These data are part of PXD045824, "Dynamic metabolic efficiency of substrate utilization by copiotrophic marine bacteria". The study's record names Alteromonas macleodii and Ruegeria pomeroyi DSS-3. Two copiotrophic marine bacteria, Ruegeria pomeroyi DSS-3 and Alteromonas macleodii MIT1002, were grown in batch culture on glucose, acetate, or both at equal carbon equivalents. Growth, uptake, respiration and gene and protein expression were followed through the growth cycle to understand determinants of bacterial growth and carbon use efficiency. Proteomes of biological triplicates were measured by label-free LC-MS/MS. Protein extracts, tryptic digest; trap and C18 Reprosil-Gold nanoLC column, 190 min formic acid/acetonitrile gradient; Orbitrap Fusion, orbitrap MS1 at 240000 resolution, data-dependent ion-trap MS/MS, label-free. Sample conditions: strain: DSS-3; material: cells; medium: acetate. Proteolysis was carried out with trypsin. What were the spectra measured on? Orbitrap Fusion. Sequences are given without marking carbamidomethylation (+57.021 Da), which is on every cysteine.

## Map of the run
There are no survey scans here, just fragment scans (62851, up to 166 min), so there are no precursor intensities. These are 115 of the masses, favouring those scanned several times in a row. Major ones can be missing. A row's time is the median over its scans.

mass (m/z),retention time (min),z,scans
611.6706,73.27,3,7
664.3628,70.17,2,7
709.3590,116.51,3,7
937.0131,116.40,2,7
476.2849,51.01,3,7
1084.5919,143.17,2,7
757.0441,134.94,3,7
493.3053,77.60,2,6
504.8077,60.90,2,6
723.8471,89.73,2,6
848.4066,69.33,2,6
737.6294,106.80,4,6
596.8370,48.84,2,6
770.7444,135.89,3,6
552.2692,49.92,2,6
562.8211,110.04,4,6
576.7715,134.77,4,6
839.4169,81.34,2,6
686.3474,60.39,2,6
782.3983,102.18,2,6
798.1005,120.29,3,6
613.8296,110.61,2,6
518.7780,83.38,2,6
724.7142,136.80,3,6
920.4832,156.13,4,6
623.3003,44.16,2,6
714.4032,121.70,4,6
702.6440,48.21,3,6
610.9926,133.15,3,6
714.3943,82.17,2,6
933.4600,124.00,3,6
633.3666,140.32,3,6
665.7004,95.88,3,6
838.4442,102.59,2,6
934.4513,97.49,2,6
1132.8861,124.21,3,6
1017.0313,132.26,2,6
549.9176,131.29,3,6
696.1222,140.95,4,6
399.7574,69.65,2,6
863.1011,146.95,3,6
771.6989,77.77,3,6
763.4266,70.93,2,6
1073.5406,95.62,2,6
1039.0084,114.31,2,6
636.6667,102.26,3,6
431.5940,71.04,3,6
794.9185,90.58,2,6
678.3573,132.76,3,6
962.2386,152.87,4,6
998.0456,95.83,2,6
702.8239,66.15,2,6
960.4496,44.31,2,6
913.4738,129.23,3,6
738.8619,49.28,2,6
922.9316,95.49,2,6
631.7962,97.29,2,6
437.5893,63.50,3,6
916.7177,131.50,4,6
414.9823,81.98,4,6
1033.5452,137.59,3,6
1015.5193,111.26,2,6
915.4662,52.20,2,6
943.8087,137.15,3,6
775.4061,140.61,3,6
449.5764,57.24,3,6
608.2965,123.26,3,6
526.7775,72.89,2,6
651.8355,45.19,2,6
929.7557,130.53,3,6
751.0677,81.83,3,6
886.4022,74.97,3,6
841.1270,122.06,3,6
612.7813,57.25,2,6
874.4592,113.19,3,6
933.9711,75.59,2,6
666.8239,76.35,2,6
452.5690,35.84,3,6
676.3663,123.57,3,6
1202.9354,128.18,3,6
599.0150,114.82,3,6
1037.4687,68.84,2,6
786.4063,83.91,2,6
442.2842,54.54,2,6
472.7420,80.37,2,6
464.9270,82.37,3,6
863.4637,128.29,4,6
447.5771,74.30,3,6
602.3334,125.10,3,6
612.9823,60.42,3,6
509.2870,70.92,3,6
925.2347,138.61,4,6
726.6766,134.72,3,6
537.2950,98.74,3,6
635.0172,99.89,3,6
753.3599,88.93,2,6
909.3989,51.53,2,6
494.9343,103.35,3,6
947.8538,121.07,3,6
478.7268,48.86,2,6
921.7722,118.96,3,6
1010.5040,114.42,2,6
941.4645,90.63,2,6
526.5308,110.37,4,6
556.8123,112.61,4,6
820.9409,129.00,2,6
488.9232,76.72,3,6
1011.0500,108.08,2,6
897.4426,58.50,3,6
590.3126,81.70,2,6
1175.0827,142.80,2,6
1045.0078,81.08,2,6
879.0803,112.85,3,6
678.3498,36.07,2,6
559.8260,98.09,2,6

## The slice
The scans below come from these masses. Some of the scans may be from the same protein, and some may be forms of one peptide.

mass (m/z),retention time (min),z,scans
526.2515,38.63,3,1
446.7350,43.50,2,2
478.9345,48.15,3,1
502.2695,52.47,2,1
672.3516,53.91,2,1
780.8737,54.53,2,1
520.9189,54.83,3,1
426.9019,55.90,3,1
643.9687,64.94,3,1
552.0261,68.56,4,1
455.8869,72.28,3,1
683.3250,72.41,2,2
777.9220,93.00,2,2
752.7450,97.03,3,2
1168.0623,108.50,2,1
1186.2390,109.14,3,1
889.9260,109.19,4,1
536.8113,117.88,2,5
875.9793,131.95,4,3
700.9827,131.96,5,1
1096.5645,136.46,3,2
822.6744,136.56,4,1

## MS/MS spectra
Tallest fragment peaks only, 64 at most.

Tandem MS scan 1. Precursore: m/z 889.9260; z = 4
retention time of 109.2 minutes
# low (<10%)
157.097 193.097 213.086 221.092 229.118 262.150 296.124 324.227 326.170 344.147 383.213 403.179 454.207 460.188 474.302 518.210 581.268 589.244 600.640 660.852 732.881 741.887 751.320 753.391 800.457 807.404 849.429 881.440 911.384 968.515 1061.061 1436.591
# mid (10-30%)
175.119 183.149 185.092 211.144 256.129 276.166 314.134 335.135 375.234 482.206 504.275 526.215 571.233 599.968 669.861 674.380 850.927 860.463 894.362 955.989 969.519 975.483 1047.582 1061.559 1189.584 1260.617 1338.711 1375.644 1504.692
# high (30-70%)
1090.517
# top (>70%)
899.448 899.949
Fragment assignments:
y1	175.119
y2	262.150
y3	375.234
y4	474.302
y11	1047.582
y14	1338.711
y14++	669.861
y16++	741.887
y17++	807.404
y18++	850.927
y19++	899.448
y19+++	599.968
y20++	955.989
y22++	1061.061
b2	221.092
b3	335.135
b4	482.206
b5	581.268
b8	911.384
b13	1436.591
y14-H2O++	660.852
y16-H2O++	732.881
b8-NH3	894.362
a2	193.097
a4	454.207
int. TPD-H2O	296.124
int. TPD	314.134
int. PLL	324.227
int. DPL	326.170
int. PSMGS	460.188
int. PDPTD	526.215
y19++ M+1	899.949
y22++ M+1	1061.559
Sequences that fit:
1. GYNFVDNTPDPTDPLLPSMGSPGHGTGTASVVISR - 0.99
Protein: Serine protease, subtilase family (SPOA0205, Q5LL24)
Another precursor seems to contribute: SSVEDAVDDWGIEVTR (2+), giving y2 276.166, b4 403.179, y4 504.275, b5 518.210, b6 589.244, y6 674.380, y7 860.463, y8 975.483, y9 1090.517, y10 1189.584, y11 1260.617, y12 1375.644, y13 1504.692

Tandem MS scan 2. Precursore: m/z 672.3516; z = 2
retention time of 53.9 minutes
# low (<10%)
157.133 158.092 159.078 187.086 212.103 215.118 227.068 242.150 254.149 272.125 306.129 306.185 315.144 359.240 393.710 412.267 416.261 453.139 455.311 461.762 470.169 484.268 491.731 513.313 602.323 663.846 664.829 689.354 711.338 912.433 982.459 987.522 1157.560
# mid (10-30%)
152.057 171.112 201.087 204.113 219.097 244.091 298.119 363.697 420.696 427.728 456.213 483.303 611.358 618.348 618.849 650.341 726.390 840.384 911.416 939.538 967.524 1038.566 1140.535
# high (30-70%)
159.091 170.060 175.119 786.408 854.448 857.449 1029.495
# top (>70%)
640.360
Fragment assignments: no assignments
Sequences that fit: no confident match
Some peaks fit a peptide that may have been co-isolated: WQGDAPSGEAAVR (2+), giving y1 175.119, b2 315.144, y4 416.261, y6 602.323, y7 689.354, y8 786.408, y9 857.449, y11 1029.495, y12 1157.560

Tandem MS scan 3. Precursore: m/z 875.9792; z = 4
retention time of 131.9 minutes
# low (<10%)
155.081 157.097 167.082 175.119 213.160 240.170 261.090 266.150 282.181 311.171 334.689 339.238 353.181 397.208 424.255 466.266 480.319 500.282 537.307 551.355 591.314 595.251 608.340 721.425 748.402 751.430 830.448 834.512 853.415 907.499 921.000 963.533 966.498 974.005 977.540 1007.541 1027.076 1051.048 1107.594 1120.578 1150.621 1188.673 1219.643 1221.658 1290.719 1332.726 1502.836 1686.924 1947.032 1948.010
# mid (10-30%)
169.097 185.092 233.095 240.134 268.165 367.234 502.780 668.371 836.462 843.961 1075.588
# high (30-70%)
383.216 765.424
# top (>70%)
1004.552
Fragment assignments:
y1	175.119
y4	500.282
y6	668.371
y6++	334.689
y7	765.424
y7++	383.216
y8	836.462
y9	907.499
y10	1004.552
y10++	502.780
y11	1075.588
y12	1188.673
b2	261.090
b19++	974.005
b21++	1051.048
y7-NH3	748.402
b6-H2O	595.251
a2	233.095
int. PG	155.081
int. PS-CO	157.097
int. PS-H2O	167.082
int. PA	169.097
int. PS	185.092
int. LV	213.160
int. APA	240.134
int. APP	266.150
int. PLG	268.165
int. PAL	282.181
int. APAA	311.171
int. PSPA	353.181
int. PGLV	367.234
int. PLGE	397.208
int. PALAA	424.255
int. PSPAL	466.266
int. PGLVL	480.319
int. PGLVLA	551.355
int. PPAPLD	591.314
Sequences that fit:
1. EMPSPALAALLGDRQPLGEPGLVLAPAAPPAPLDR - 0.90
Protein: Serine protease, subtilase family (SPOA0205, Q5LL24)

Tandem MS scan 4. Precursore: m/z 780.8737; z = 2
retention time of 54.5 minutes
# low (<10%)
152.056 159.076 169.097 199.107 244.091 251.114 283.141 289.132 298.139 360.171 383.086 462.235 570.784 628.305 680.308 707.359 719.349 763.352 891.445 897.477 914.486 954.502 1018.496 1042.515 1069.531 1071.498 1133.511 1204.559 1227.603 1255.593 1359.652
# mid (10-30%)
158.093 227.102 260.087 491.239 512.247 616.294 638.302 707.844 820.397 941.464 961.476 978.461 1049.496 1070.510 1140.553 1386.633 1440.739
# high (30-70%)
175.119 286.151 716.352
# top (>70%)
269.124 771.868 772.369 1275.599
Fragment assignments:
y1	175.119
y4	491.239
y6	719.349
y7	820.397
y9	978.461
y10	1049.496
y12	1275.599
y12++	638.302
y13++	716.352
b2	286.151
b4	512.247
b9	941.464
b10	1070.510
b12	1255.593
b12++	628.305
b13	1386.633
y1-NH3	158.093
y2-NH3	289.132
y3-NH3	360.171
y13-NH3++	707.844
b2-NH3	269.124
b9-H2O++	462.235
a10	1042.515
a12	1227.603
prec-H2O++	771.868
prec-NH3++	772.369
int. AS	159.076
int. PE-CO	199.107
int. PE	227.102
int. EN	244.091
int. PEA	298.139
Sequences that fit:
1. ERPEASATVENAMR - 0.99
Protein: Serine protease, subtilase family (SPOA0205, Q5LL24)

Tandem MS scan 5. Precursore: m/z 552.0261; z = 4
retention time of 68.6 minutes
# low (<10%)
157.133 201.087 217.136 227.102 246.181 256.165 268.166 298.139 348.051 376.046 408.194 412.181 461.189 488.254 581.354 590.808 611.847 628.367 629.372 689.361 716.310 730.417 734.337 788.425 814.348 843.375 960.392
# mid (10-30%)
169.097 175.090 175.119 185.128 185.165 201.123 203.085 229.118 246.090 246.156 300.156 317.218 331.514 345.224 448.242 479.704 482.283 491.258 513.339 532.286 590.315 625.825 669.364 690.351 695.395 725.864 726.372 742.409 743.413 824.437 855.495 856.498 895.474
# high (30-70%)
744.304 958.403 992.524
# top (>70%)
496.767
Fragment assignments:
y1	175.119
y2	246.156
y3	345.224
y4	482.283
y5	581.354
y6	695.395
y7	824.437
y8	895.474
y8++	448.242
y9	992.524
y9++	496.767
y9+++	331.514
y10++	532.286
b4	461.189
b7	744.304
b8	843.375
b9	958.403
b9++	479.704
y9-NH3++	488.254
a7	716.310
int. IA-CO	157.133
int. AP	169.097
int. IA	185.128
int. AE	201.087
int. EV-CO	201.123
int. PE	227.102
int. EV	229.118
int. IAA	256.165
int. PAE	298.139
int. DIA	300.156
int. PAEN	412.181
Sequences that fit:
1. GSCRGPEVDIAAPAENVHVAR - 0.99
Protein: Serine protease, subtilase family (SPOA0205, Q5LL24)

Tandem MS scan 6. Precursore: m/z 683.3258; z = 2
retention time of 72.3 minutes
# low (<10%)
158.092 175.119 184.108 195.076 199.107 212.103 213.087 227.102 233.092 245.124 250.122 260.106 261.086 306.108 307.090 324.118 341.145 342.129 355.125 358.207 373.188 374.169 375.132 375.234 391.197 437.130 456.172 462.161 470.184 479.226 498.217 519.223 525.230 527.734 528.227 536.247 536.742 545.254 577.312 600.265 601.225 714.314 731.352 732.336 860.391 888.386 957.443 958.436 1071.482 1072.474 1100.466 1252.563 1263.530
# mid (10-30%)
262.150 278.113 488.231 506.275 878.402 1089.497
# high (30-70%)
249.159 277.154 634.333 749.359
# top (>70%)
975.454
Fragment assignments:
y1	175.119
y2	262.150
y3	375.234
y4	506.275
y5	577.312
y6	634.333
y7	749.359
y8	878.402
y9	975.454
y9++	488.231
y10	1089.497
y10++	545.254
y11	1252.563
b2	277.154
b3	391.197
y1-NH3	158.092
y2-NH3	245.124
y3-NH3	358.207
y7-H2O	731.352
y7-NH3	732.336
y9-H2O	957.443
y9-NH3	958.436
y9-H2O++	479.226
y10-H2O	1071.482
y10-NH3	1072.474
y10-H2O++	536.247
y10-NH3++	536.742
b3-H2O	373.188
b3-NH3	374.169
b5-NH3	600.265
b6-H2O	714.314
a2	249.159
int. NP-CO	184.108
int. PE-CO	199.107
int. NP	212.103
int. PE	227.102
int. GAM	260.106
int. YN	278.113
int. PED-H2O	324.118
int. NPE	341.145
int. PED	342.129
int. DGAM	375.132
int. NPED	456.172
int. PEDGA	470.184
int. PEDGAM	601.225
Sequences that fit:
1. LYNPEDGAMISR - 0.99
Protein: PQQ enzyme repeat family protein (SPO2329, Q5LR03)

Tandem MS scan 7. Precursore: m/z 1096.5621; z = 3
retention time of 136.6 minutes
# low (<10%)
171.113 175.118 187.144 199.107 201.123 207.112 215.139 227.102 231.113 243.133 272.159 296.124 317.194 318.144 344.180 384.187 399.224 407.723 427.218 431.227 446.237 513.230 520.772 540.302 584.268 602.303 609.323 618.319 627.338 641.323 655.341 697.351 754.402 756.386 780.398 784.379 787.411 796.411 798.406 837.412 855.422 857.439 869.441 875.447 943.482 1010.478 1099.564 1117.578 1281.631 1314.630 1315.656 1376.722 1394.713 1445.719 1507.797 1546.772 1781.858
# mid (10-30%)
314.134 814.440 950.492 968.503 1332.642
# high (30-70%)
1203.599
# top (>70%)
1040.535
Fragment assignments:
y1	175.118
y3	317.194
y4	446.237
y6	618.319
y8	814.440
y8++	407.723
y9	943.482
y10	1040.535
y10++	520.772
y11	1203.599
y11++	602.303
y12	1332.642
y13	1445.719
y14	1546.772
b2	171.113
b3	272.159
b7	655.341
b8	784.379
b9	855.422
b10	968.503
b13	1281.631
b14	1394.713
b15	1507.797
y12-H2O	1314.630
b9-H2O	837.412
b10-H2O	950.492
a8	756.386
int. TL-CO	187.144
int. TP	199.107
int. LS	201.123
int. TL	215.139
int. PE	227.102
int. LE	243.133
int. PTD-H2O	296.124
int. PTD	314.134
int. TLE	344.180
int. PTGQ	384.187
int. LPTD	427.218
int. PTGQE	513.230
int. PTDIL	540.302
int. PTGQEA	584.268
int. PTDILS	627.338
Sequences that fit:
1. VATPTGQEALPTDILSFTLEYPEPVTAEAAR - 0.99
Protein: Serine protease, subtilase family (SPOA0205, Q5LL24)

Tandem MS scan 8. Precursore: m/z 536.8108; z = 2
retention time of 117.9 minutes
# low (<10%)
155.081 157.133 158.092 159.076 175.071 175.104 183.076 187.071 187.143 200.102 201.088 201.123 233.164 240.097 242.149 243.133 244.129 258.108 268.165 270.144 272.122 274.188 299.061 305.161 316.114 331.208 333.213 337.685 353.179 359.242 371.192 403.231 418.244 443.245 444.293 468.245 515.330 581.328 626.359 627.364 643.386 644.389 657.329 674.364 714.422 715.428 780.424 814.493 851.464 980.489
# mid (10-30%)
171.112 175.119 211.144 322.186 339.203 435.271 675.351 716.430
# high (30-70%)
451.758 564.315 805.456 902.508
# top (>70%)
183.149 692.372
Fragment assignments:
y1	175.119
y2	322.186
y3	435.271
y4	564.315
y5	692.372
y6	805.456
y6++	403.231
y7	902.508
y7++	451.758
b2	171.112
b3	268.165
y1-NH3	158.092
y2-NH3	305.161
y3-NH3	418.244
y5-H2O	674.364
y5-NH3	675.351
y5-H2O++	337.685
y7-NH3++	443.245
int. LP-CO	183.149
int. LP	211.144
int. QE-H2O	240.097
int. LQ	242.149
int. EL	243.133
int. QE	258.108
int. PLQ	339.203
int. LQE-H2O	353.179
int. LQE	371.192
int. PLQE	468.245
int. PLQEL	581.328
Sequences that fit:
1. GLPLQELFR - 0.99
Protein: Serine protease, subtilase family (SPOA0205, Q5LL24)

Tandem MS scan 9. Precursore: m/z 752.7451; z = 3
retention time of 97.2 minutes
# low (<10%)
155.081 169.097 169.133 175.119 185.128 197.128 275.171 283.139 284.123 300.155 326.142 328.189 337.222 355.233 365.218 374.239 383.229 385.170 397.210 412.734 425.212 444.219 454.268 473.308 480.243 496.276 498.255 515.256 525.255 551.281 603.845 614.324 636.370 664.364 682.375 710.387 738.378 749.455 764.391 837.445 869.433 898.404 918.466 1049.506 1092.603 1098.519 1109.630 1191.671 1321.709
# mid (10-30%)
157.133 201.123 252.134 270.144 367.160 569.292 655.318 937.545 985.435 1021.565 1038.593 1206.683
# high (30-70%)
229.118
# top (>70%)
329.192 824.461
Fragment assignments:
y3	275.171
y4	374.239
y5	473.308
y6	636.370
y7	749.455
y10	1021.565
y11	1092.603
y12	1191.671
b2	229.118
b3	328.189
b10	869.433
a2	201.123
Sequences that fit:
1. VEVPGGATTGPVVAGNTLYVVGAK - 0.90
Protein: PQQ enzyme repeat family protein (SPO2329, Q5LR03)
Another precursor seems to contribute: AIDPATLPLVADPGR (2+), giving y1 175.119, b2 185.128, b3 300.155, y3 329.192, b4 397.210, y4 444.219, y5 515.256, b6 569.292, y6 614.324, b7 682.375, y8 824.461, y9 937.545, y10 1038.593, y11 1109.630, y12 1206.683, y13 1321.709

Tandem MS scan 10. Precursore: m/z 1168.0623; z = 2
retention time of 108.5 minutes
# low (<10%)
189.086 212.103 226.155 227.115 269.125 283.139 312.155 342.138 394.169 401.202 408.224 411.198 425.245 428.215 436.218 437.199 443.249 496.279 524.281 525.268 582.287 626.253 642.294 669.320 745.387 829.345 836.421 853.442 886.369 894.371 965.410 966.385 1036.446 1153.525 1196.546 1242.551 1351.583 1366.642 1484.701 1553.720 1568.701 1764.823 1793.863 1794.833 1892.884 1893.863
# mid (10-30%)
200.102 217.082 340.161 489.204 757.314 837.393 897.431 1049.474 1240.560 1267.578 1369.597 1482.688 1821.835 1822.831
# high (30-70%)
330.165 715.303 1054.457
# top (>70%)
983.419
Fragment assignments:
y17	1822.831
b7	669.320
Sequences that fit:
1. IGQPDTGVAAHNELDHGIDM[Oxidation]AR picked at isotope +2 - 0.60
Protein: a variant or close relative of Serine protease, subtilase family (SPOA0205, Q5LL24), if the peptide is right

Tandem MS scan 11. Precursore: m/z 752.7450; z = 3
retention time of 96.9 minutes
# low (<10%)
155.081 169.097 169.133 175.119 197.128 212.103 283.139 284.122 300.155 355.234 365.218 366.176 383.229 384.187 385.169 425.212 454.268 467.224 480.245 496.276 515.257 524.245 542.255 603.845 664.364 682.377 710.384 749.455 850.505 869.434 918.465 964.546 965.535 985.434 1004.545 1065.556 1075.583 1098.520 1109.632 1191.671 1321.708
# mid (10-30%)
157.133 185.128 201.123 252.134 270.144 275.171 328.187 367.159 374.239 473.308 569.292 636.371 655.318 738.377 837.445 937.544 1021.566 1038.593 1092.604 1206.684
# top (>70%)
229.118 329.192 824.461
Same precursor as scan 9 and at about the same time. Shared peaks include that scan's y3, y4, y5, y6, y7, y10, y11 and y12.
Fragment assignments:
y3	275.171
y4	374.239
y5	473.308
y6	636.371
y7	749.455
y8	850.505
y9	964.546
y10	1021.566
y11	1092.604
y12	1191.671
b2	229.118
b3	328.187
b10	869.434
b12	1065.556
y10-NH3	1004.545
y11-NH3	1075.583
a2	201.123
int. PGG	212.103
int. PGGA	283.139
int. PGGAT	384.187
Sequences that fit:
1. VEVPGGATTGPVVAGNTLYVVGAK - 0.99
Protein: PQQ enzyme repeat family protein (SPO2329, Q5LR03)
Another precursor seems to contribute: AIDPATLPLVADPGR (2+), giving y1 175.119, b2 185.128, b3 300.155, y3 329.192, y5 515.257, b6 569.292, b7 682.377, y8 824.461, y9 937.544, y10 1038.593, y11 1109.632, y12 1206.684, y13 1321.708

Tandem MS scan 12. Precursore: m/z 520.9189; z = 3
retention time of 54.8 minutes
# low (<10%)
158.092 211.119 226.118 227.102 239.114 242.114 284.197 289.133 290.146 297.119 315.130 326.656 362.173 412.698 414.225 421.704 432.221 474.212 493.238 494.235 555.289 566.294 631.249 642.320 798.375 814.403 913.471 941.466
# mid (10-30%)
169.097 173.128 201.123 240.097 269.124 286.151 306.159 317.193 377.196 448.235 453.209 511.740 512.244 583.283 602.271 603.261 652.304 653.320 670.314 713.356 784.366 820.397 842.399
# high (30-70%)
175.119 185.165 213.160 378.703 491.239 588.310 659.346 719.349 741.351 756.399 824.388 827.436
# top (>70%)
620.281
The same neutral mass as scan 4, in a different charge state and at about the same time. Recurring here: scan 4's b2, b4, b9, y1, y4, y6 and y7.
Fragment assignments:
y1	175.119
y2	306.159
y3	377.196
y4	491.239
y5	620.281
y6	719.349
y7	820.397
b2	286.151
b4	512.244
b5	583.283
b6	670.314
b7	741.351
b8	842.399
b8++	421.704
b9	941.466
y1-NH3	158.092
y2-NH3	289.133
y4-NH3	474.212
y5-H2O	602.271
b2-NH3	269.124
b4-H2O	494.235
b6-H2O	652.304
b6-H2O++	326.656
b7-H2O++	362.173
b8-H2O	824.388
b8-H2O++	412.698
a5	555.289
a6	642.320
a7	713.356
a8	814.403
a9	913.471
int. TV-CO	173.128
int. TV	201.123
int. PE	227.102
int. ENA-H2O	297.119
int. ENA	315.130
Sequences that fit:
1. ERPEASATVENAMR - 0.99
Protein: Serine protease, subtilase family (SPOA0205, Q5LL24)
Another precursor seems to contribute: LVAPAGVDAAR (2+), giving b2 213.160, b3 284.197, y3 317.193, y4 432.221, y6 588.310, y7 659.346, y8 756.399, y9 827.436

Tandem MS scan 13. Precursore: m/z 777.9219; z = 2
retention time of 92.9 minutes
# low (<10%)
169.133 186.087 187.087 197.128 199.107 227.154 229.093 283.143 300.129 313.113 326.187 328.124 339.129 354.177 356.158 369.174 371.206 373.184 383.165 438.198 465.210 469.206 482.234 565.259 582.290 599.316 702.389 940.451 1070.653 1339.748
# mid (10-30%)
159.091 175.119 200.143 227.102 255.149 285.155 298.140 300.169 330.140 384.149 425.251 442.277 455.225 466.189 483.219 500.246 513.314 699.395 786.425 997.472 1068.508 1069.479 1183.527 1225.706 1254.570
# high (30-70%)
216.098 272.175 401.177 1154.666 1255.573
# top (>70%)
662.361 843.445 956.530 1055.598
Fragment assignments:
y1	175.119
y4	442.277
y5	513.314
y6	699.395
y7	786.425
y8	843.445
y9	956.530
y10	1055.598
y11	1154.666
y12	1225.706
y13	1339.748
b2	216.098
b3	330.140
b4	401.177
b5	500.246
b6	599.316
y4-NH3	425.251
b3-NH3	313.113
b4-H2O	383.165
b4-NH3	384.149
b5-H2O	482.234
b5-NH3	483.219
b6-NH3	582.290
a4	373.184
int. PV-CO	169.133
int. NA	186.087
int. PV	197.128
int. NN	229.093
int. NAV	285.155
int. NNA	300.129
Imm-W	159.091
Sequences that fit:
1. TNNAVVIGSWAPVAR - 0.99
Protein: Serine protease, subtilase family (SPOA0205, Q5LL24)

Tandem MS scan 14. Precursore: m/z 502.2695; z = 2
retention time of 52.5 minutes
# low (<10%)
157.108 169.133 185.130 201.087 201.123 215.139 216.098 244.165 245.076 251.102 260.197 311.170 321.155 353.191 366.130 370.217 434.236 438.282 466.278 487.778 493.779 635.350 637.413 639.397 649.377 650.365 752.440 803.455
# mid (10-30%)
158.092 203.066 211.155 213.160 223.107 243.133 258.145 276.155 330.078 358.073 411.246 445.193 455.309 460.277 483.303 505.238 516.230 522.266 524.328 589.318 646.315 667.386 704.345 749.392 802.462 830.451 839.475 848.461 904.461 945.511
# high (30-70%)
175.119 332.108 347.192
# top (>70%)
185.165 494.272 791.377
Fragment assignments:
y2	276.155
y3	347.192
y4	460.277
y5	589.318
y6	704.345
y7	791.377
y8	904.461
b2	213.160
y2-H2O	258.145
a2	185.165
int. SDE	332.108
int. LSDE	445.193
Sequences that fit:
1. VLSDEIAEK - 0.99
Protein: Class II aldolase/adducin N-terminal domain protein (SPO3749, Q5LM15)
Another precursor seems to contribute: RVNIPSYR (2+), giving y1 175.119, b3 370.217, b4 483.303, y4 522.266, y5 635.350, b6 667.386, y6 749.392, b7 830.451, y7 848.461

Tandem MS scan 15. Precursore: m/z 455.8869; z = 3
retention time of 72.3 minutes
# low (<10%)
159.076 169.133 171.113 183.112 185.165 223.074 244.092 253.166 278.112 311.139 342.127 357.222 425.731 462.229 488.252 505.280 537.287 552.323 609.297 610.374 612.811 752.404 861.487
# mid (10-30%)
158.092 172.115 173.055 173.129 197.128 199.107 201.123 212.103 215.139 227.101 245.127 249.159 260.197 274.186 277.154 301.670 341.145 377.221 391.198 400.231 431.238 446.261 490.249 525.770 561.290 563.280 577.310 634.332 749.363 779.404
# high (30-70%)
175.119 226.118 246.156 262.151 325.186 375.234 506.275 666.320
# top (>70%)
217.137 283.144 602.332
Same neutral mass as scan 6, in a different charge state and at about the same time. The peaks in common include that scan's b3, y1, y2, y3, y4, y5, y6 and y7.
Fragment assignments:
y1	175.119
y2	262.151
y3	375.234
y4	506.275
y5	577.310
y6	634.332
y7	749.363
b2	277.154
b3	391.198
b4	488.252
y1-NH3	158.092
y2-NH3	245.127
y3-H2O	357.222
a2	249.159
int. DGA	244.092
int. NPE	341.145
int. PED	342.127
Sequences that fit:
1. LYNPEDGAMISR - 0.99
Protein: PQQ enzyme repeat family protein (SPO2329, Q5LR03)

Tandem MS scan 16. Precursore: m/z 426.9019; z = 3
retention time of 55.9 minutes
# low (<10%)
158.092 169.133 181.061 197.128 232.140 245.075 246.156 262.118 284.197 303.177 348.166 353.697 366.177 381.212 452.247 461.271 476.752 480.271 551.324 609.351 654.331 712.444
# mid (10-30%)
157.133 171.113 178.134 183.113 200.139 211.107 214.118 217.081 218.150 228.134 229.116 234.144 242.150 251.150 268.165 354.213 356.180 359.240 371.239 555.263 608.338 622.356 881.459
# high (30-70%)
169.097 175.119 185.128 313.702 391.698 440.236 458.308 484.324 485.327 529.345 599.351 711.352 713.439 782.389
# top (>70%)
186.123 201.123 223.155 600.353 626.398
Fragment assignments:
y1	175.119
y2	232.140
y3	303.177
y4	440.236
y5	555.263
y6	654.331
y7	711.352
y7++	356.180
y8	782.389
y8++	391.698
y9	881.459
y10++	476.752
b2	214.118
y1-NH3	158.092
b4-NH3	381.212
b6-NH3	551.324
b7-NH3	608.338
a2	186.123
int. AVA	242.150
int. VIA	284.197
Sequences that fit:
1. NVIAVAGVDHAGR - 0.99
Protein: Serine protease, subtilase family (SPOA0205, Q5LL24)
Another precursor seems to contribute: LNPAVIAR (2+), giving b2 228.134, y2 246.156, y3 359.240, y4 458.308, y5 529.345, y6 626.398

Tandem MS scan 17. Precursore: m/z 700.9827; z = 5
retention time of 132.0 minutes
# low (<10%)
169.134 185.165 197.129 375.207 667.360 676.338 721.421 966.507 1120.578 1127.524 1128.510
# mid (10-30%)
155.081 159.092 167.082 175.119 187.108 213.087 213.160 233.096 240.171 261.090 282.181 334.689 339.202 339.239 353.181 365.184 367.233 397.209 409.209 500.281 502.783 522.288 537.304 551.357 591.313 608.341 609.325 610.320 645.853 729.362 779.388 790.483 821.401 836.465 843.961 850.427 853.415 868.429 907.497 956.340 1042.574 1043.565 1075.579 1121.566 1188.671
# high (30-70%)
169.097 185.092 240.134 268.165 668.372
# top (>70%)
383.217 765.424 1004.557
Same neutral mass as scan 3, at another charge and at about the same time. Shared peaks include that scan's y7, y7++, y8, y9, y10, y10++, y11 and y12.
Fragment assignments:
y1	175.119
y4	500.281
y6	668.372
y6++	334.689
y7	765.424
y7++	383.217
y8	836.465
y9	907.497
y10	1004.557
y10++	502.783
y11	1075.579
y12	1188.671
b2	261.090
b9	868.429
a2	233.096
int. PG	155.081
int. PS-H2O	167.082
int. PA	169.097
int. PS	185.092
int. LV-CO	185.165
int. LV	213.160
int. APA	240.134
int. PLG	268.165
int. PAL	282.181
int. QPL	339.202
int. PSPA	353.181
int. PGLV	367.233
int. PLGE	397.209
int. PSPALA	537.304
int. PGLVLA	551.357
int. PPAPLD	591.313
Sequences that fit:
1. EMPSPALAALLGDRQPLGEPGLVLAPAAPPAPLDR - 0.90
Protein: Serine protease, subtilase family (SPOA0205, Q5LL24)

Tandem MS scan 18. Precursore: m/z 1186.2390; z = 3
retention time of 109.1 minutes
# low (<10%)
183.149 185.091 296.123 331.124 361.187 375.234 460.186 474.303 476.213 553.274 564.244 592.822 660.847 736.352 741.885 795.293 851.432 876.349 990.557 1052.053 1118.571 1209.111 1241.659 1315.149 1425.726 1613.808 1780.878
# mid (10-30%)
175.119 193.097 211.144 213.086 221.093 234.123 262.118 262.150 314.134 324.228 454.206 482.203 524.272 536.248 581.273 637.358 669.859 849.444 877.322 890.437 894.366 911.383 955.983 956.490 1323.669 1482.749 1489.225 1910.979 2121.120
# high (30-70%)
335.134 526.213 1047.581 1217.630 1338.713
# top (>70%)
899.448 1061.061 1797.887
Same neutral mass as scan 1, at another charge and at about the same time. The peaks in common include that scan's y4, y11, y14, y14++, y16++, y19++, y20++ and y22++.
Fragment assignments:
y1	175.119
y2	262.150
y3	375.234
y4	474.303
y10	990.557
y11	1047.581
y12++	592.822
y13	1241.659
y14	1338.713
y14++	669.859
y15	1425.726
y16	1482.749
y16++	741.885
y17	1613.808
y19	1797.887
y19++	899.448
y20	1910.979
y20++	955.983
y22	2121.120
y22++	1061.061
y23++	1118.571
y25++	1217.630
y27++	1323.669
b2	221.093
b3	335.134
b4	482.203
b5	581.273
b8	911.383
y14-H2O++	660.847
y19-NH3	1780.878
y19-H2O++	890.437
y22-H2O++	1052.053
y25-NH3++	1209.111
y27-NH3++	1315.149
b5-NH3	564.244
b8-NH3	894.366
a2	193.097
a4	454.206
a5	553.274
int. PL-CO	183.149
int. PS	185.091
int. PL	211.144
int. PD	213.086
int. NF-CO	234.123
int. NF	262.118
int. TPD-H2O	296.123
int. TPD	314.134
int. PLL	324.228
int. DNT	331.124
int. NFV	361.187
int. PSMGS	460.186
int. NFVD	476.213
int. PTDPL	524.272
int. PDPTD	526.213
int. PTDPLL	637.358
y20++ M+1	956.490
Sequences that fit:
1. GYNFVDNTPDPTDPLLPSMGSPGHGTGTASVVISR - 0.99
Protein: Serine protease, subtilase family (SPOA0205, Q5LL24)

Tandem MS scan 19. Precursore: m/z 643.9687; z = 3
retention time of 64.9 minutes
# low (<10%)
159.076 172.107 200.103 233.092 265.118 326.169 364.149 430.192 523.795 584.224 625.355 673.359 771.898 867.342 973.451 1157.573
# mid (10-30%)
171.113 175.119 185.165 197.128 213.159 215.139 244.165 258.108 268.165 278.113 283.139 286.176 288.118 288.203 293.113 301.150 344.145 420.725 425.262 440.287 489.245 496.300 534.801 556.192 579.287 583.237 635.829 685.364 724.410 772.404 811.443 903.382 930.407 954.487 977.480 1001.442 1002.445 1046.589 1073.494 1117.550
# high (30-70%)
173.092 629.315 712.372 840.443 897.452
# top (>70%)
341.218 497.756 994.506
Fragment assignments:
y1	175.119
y2	288.203
y3	425.262
y4	496.300
y6	712.372
y8	897.452
y9	994.506
y9++	497.756
y10	1157.573
y10++	579.287
b2	173.092
b3	301.150
b4	430.192
y9-NH3	977.480
y9-NH3++	489.245
b3-H2O	283.139
int. AQ-CO	172.107
int. AQ	200.103
int. QE	258.108
int. SEA	288.118
int. LDD	344.145
Sequences that fit:
1. TAQELDDYPGQSEAHLR - 0.99
Protein: Class II aldolase/adducin N-terminal domain protein (SPO3749, Q5LM15)
Another precursor seems to contribute: ITAVYDDATYR (2+), giving b2 215.139, b3 286.176, y7 903.382, y8 1002.445, y9 1073.494

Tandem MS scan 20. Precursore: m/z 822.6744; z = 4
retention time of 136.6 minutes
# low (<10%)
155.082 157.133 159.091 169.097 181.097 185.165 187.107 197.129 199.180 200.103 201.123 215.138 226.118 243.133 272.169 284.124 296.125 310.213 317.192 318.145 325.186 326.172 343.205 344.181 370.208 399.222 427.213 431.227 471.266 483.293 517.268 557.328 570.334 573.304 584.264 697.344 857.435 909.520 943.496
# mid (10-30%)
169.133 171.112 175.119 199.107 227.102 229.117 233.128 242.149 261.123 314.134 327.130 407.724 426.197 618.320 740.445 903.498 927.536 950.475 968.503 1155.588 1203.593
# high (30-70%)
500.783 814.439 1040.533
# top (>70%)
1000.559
Same neutral mass as scan 7, in a different charge state and at about the same time. Recurring here: scan 7's b10, y1, y3, y6, y8, y8++, y10 and y11.
Fragment assignments:
y1	175.119
y3	317.192
y5	517.268
y6	618.320
y8	814.439
y8++	407.724
y10	1040.533
y11	1203.593
b2	171.112
b10	968.503
int. PTD-H2O	296.125
int. PTD	314.134
int. EPV	326.172
int. TLE	344.181
int. PTGQEA	584.264
Sequences that fit:
1. VATPTGQEALPTDILSFTLEYPEPVTAEAAR - 0.90
Protein: Serine protease, subtilase family (SPOA0205, Q5LL24)
Another precursor seems to contribute: GAIIGALTMVPNDVIPYGLVQAPR (3+), giving b3 242.149, y2 272.169, y3 343.205, y4 471.266, b6 483.293, y5 570.334, y8 903.498, b10 927.536, y9 1000.559

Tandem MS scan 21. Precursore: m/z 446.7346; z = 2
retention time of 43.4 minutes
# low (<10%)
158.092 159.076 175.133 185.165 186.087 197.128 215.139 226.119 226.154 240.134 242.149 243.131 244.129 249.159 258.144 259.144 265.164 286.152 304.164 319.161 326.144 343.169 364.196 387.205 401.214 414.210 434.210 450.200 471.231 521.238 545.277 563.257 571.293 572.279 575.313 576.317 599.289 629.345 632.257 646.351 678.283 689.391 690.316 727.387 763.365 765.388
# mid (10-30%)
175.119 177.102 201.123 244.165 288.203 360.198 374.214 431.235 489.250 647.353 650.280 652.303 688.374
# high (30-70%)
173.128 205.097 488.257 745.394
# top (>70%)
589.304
Fragment assignments:
y1	175.119
y3	360.198
y4	431.235
y5	488.257
y6	589.304
y7	688.374
y8	745.394
b2	205.097
b3	304.164
y1-NH3	158.092
y3-NH3	343.169
y4-NH3	414.210
y5-NH3	471.231
y6-H2O	571.293
y8-H2O	727.387
y8-H2O++	364.196
b3-H2O	286.152
b4-H2O	387.205
b7-H2O	572.279
a2	177.102
int. TG	159.076
int. VT-CO	173.128
int. GQ	186.087
int. VT	201.123
int. GVT-H2O	240.134
int. GVT	258.144
Sequences that fit:
1. FGVTGAGQR - 0.99
Protein: Serine protease, subtilase family (SPOA0205, Q5LL24)

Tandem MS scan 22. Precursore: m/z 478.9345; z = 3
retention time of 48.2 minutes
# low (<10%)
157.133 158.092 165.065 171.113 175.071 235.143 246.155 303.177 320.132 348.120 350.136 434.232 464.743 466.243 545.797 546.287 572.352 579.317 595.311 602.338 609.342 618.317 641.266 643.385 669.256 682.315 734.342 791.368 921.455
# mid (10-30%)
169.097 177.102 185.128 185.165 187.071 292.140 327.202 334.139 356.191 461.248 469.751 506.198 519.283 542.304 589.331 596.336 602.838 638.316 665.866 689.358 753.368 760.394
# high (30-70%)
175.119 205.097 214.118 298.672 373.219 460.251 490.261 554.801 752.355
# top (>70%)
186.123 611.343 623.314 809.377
Relative to scan 16, this peptide measures about 156.10 Da heavier. The peaks in common include scan 16's b2 and y1. Moved by the same mass, divided by the ion's charge: that scan's y4 to 596.336 (y5 here), y7++ to 434.232 (y8++ here), y8++ to 469.751 (y9++ here), y10++ to 554.801 (y11++ here).
Fragment assignments:
y1	175.119
y5	596.336
y5++	298.672
y8++	434.232
y9++	469.751
y10++	519.283
y11++	554.801
y12++	611.343
b2	214.118
b3	327.202
y1-NH3	158.092
y9-NH3	921.455
y11-H2O++	545.797
y11-NH3++	546.287
y12-H2O++	602.338
a2	186.123
Sequences that fit:
1. NVIAVAGVDHAGRR - 0.99
Protein: Serine protease, subtilase family (SPOA0205, Q5LL24)
Another precursor seems to contribute: FGEYSPTR (2+), giving b2 205.097, b3 334.139, y3 373.219, y4 460.251, y5 623.314, y6 752.355, y7 809.377

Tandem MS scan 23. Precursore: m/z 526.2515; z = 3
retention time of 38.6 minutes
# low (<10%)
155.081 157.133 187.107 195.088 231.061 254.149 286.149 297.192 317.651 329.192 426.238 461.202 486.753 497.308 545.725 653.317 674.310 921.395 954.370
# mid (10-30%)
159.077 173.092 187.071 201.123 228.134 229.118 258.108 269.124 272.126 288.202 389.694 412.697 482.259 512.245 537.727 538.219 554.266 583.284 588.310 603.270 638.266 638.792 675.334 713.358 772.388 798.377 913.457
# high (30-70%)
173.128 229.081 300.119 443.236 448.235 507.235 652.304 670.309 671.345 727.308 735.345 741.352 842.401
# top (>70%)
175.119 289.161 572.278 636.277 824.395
Against scan 12, the neutral mass is about 16.00 Da heavier. The peaks in common include that scan's b2, b4, b5, b6, b7, b8 and y1. Shifted by that mass: that scan's y4 to 507.235, y5 to 636.277, y6 to 735.345.
Fragment assignments:
y1	175.119
y4	507.235
y5	636.277
y6	735.345
b2	286.149
b4	512.245
b5	583.284
b6	670.309
b7	741.352
b8	842.401
y3-CH4SO	329.192
y4-CH4SO	443.236
y5-CH4SO	572.278
y6-CH4SO	671.345
b2-NH3	269.124
b6-H2O	652.304
b8-H2O	824.395
b8-H2O++	412.697
a7	713.358
Sequences that fit:
1. ERPEASATVENAM[Oxidation]R - 0.99
Protein: Serine protease, subtilase family (SPOA0205, Q5LL24)

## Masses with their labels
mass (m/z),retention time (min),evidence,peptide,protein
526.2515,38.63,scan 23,ERPEASATVENAM[Oxidation]R,"Serine protease, subtilase family (Q5LL24)"
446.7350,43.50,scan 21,FGVTGAGQR,"Serine protease, subtilase family (Q5LL24)"
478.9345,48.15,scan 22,NVIAVAGVDHAGRR,"Serine protease, subtilase family (Q5LL24)"
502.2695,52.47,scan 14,VLSDEIAEK,Class II aldolase/adducin N-terminal domain protein (Q5LM15)
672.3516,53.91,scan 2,unknown,-
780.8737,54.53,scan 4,ERPEASATVENAMR,"Serine protease, subtilase family (Q5LL24)"
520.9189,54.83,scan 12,ERPEASATVENAMR,"Serine protease, subtilase family (Q5LL24)"
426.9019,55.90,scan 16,NVIAVAGVDHAGR,"Serine protease, subtilase family (Q5LL24)"
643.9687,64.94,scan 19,TAQELDDYPGQSEAHLR,Class II aldolase/adducin N-terminal domain protein (Q5LM15)
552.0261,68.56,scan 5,GSCRGPEVDIAAPAENVHVAR,"Serine protease, subtilase family (Q5LL24)"
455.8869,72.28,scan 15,LYNPEDGAMISR,PQQ enzyme repeat family protein (Q5LR03)
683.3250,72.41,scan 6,LYNPEDGAMISR,PQQ enzyme repeat family protein (Q5LR03)
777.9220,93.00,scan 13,TNNAVVIGSWAPVAR,"Serine protease, subtilase family (Q5LL24)"
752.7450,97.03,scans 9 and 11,VEVPGGATTGPVVAGNTLYVVGAK,PQQ enzyme repeat family protein (Q5LR03)
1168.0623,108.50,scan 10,IGQPDTGVAAHNELDHGIDM[Oxidation]AR picked at isotope +2 (uncertain),"a variant or close relative of Serine protease, subtilase family (Q5LL24), if the peptide is right"
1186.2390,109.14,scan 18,GYNFVDNTPDPTDPLLPSMGSPGHGTGTASVVISR,"Serine protease, subtilase family (Q5LL24)"
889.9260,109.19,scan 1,GYNFVDNTPDPTDPLLPSMGSPGHGTGTASVVISR,"Serine protease, subtilase family (Q5LL24)"
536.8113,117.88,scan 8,GLPLQELFR,"Serine protease, subtilase family (Q5LL24)"
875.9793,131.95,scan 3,EMPSPALAALLGDRQPLGEPGLVLAPAAPPAPLDR,"Serine protease, subtilase family (Q5LL24)"
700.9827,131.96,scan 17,EMPSPALAALLGDRQPLGEPGLVLAPAAPPAPLDR,"Serine protease, subtilase family (Q5LL24)"
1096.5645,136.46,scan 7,VATPTGQEALPTDILSFTLEYPEPVTAEAAR,"Serine protease, subtilase family (Q5LL24)"
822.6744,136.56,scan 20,VATPTGQEALPTDILSFTLEYPEPVTAEAAR,"Serine protease, subtilase family (Q5LL24)"

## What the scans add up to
- Scans 1, 3, 4, 5, 7, 8, 12, 13, 16, 17, 18, 20, 21, 22 and 23: 10 peptides of Serine protease, subtilase family (SPOA0205, Q5LL24). These scans cover residues 11-41, 153-161, 184-218, 237-251, 310-323, 326-346, 395-403 and 479-527 of its 921 residues. Scan 10 may belong here too.
- Scans 6, 9, 11 and 15: 2 peptides of PQQ enzyme repeat family protein (SPO2329, Q5LR03). These scans cover residues 383-418 of its 425 residues.
- Scans 14 and 19: 2 peptides of Class II aldolase/adducin N-terminal domain protein (SPO3749, Q5LM15). These scans cover residues 211-236 of its 251 residues.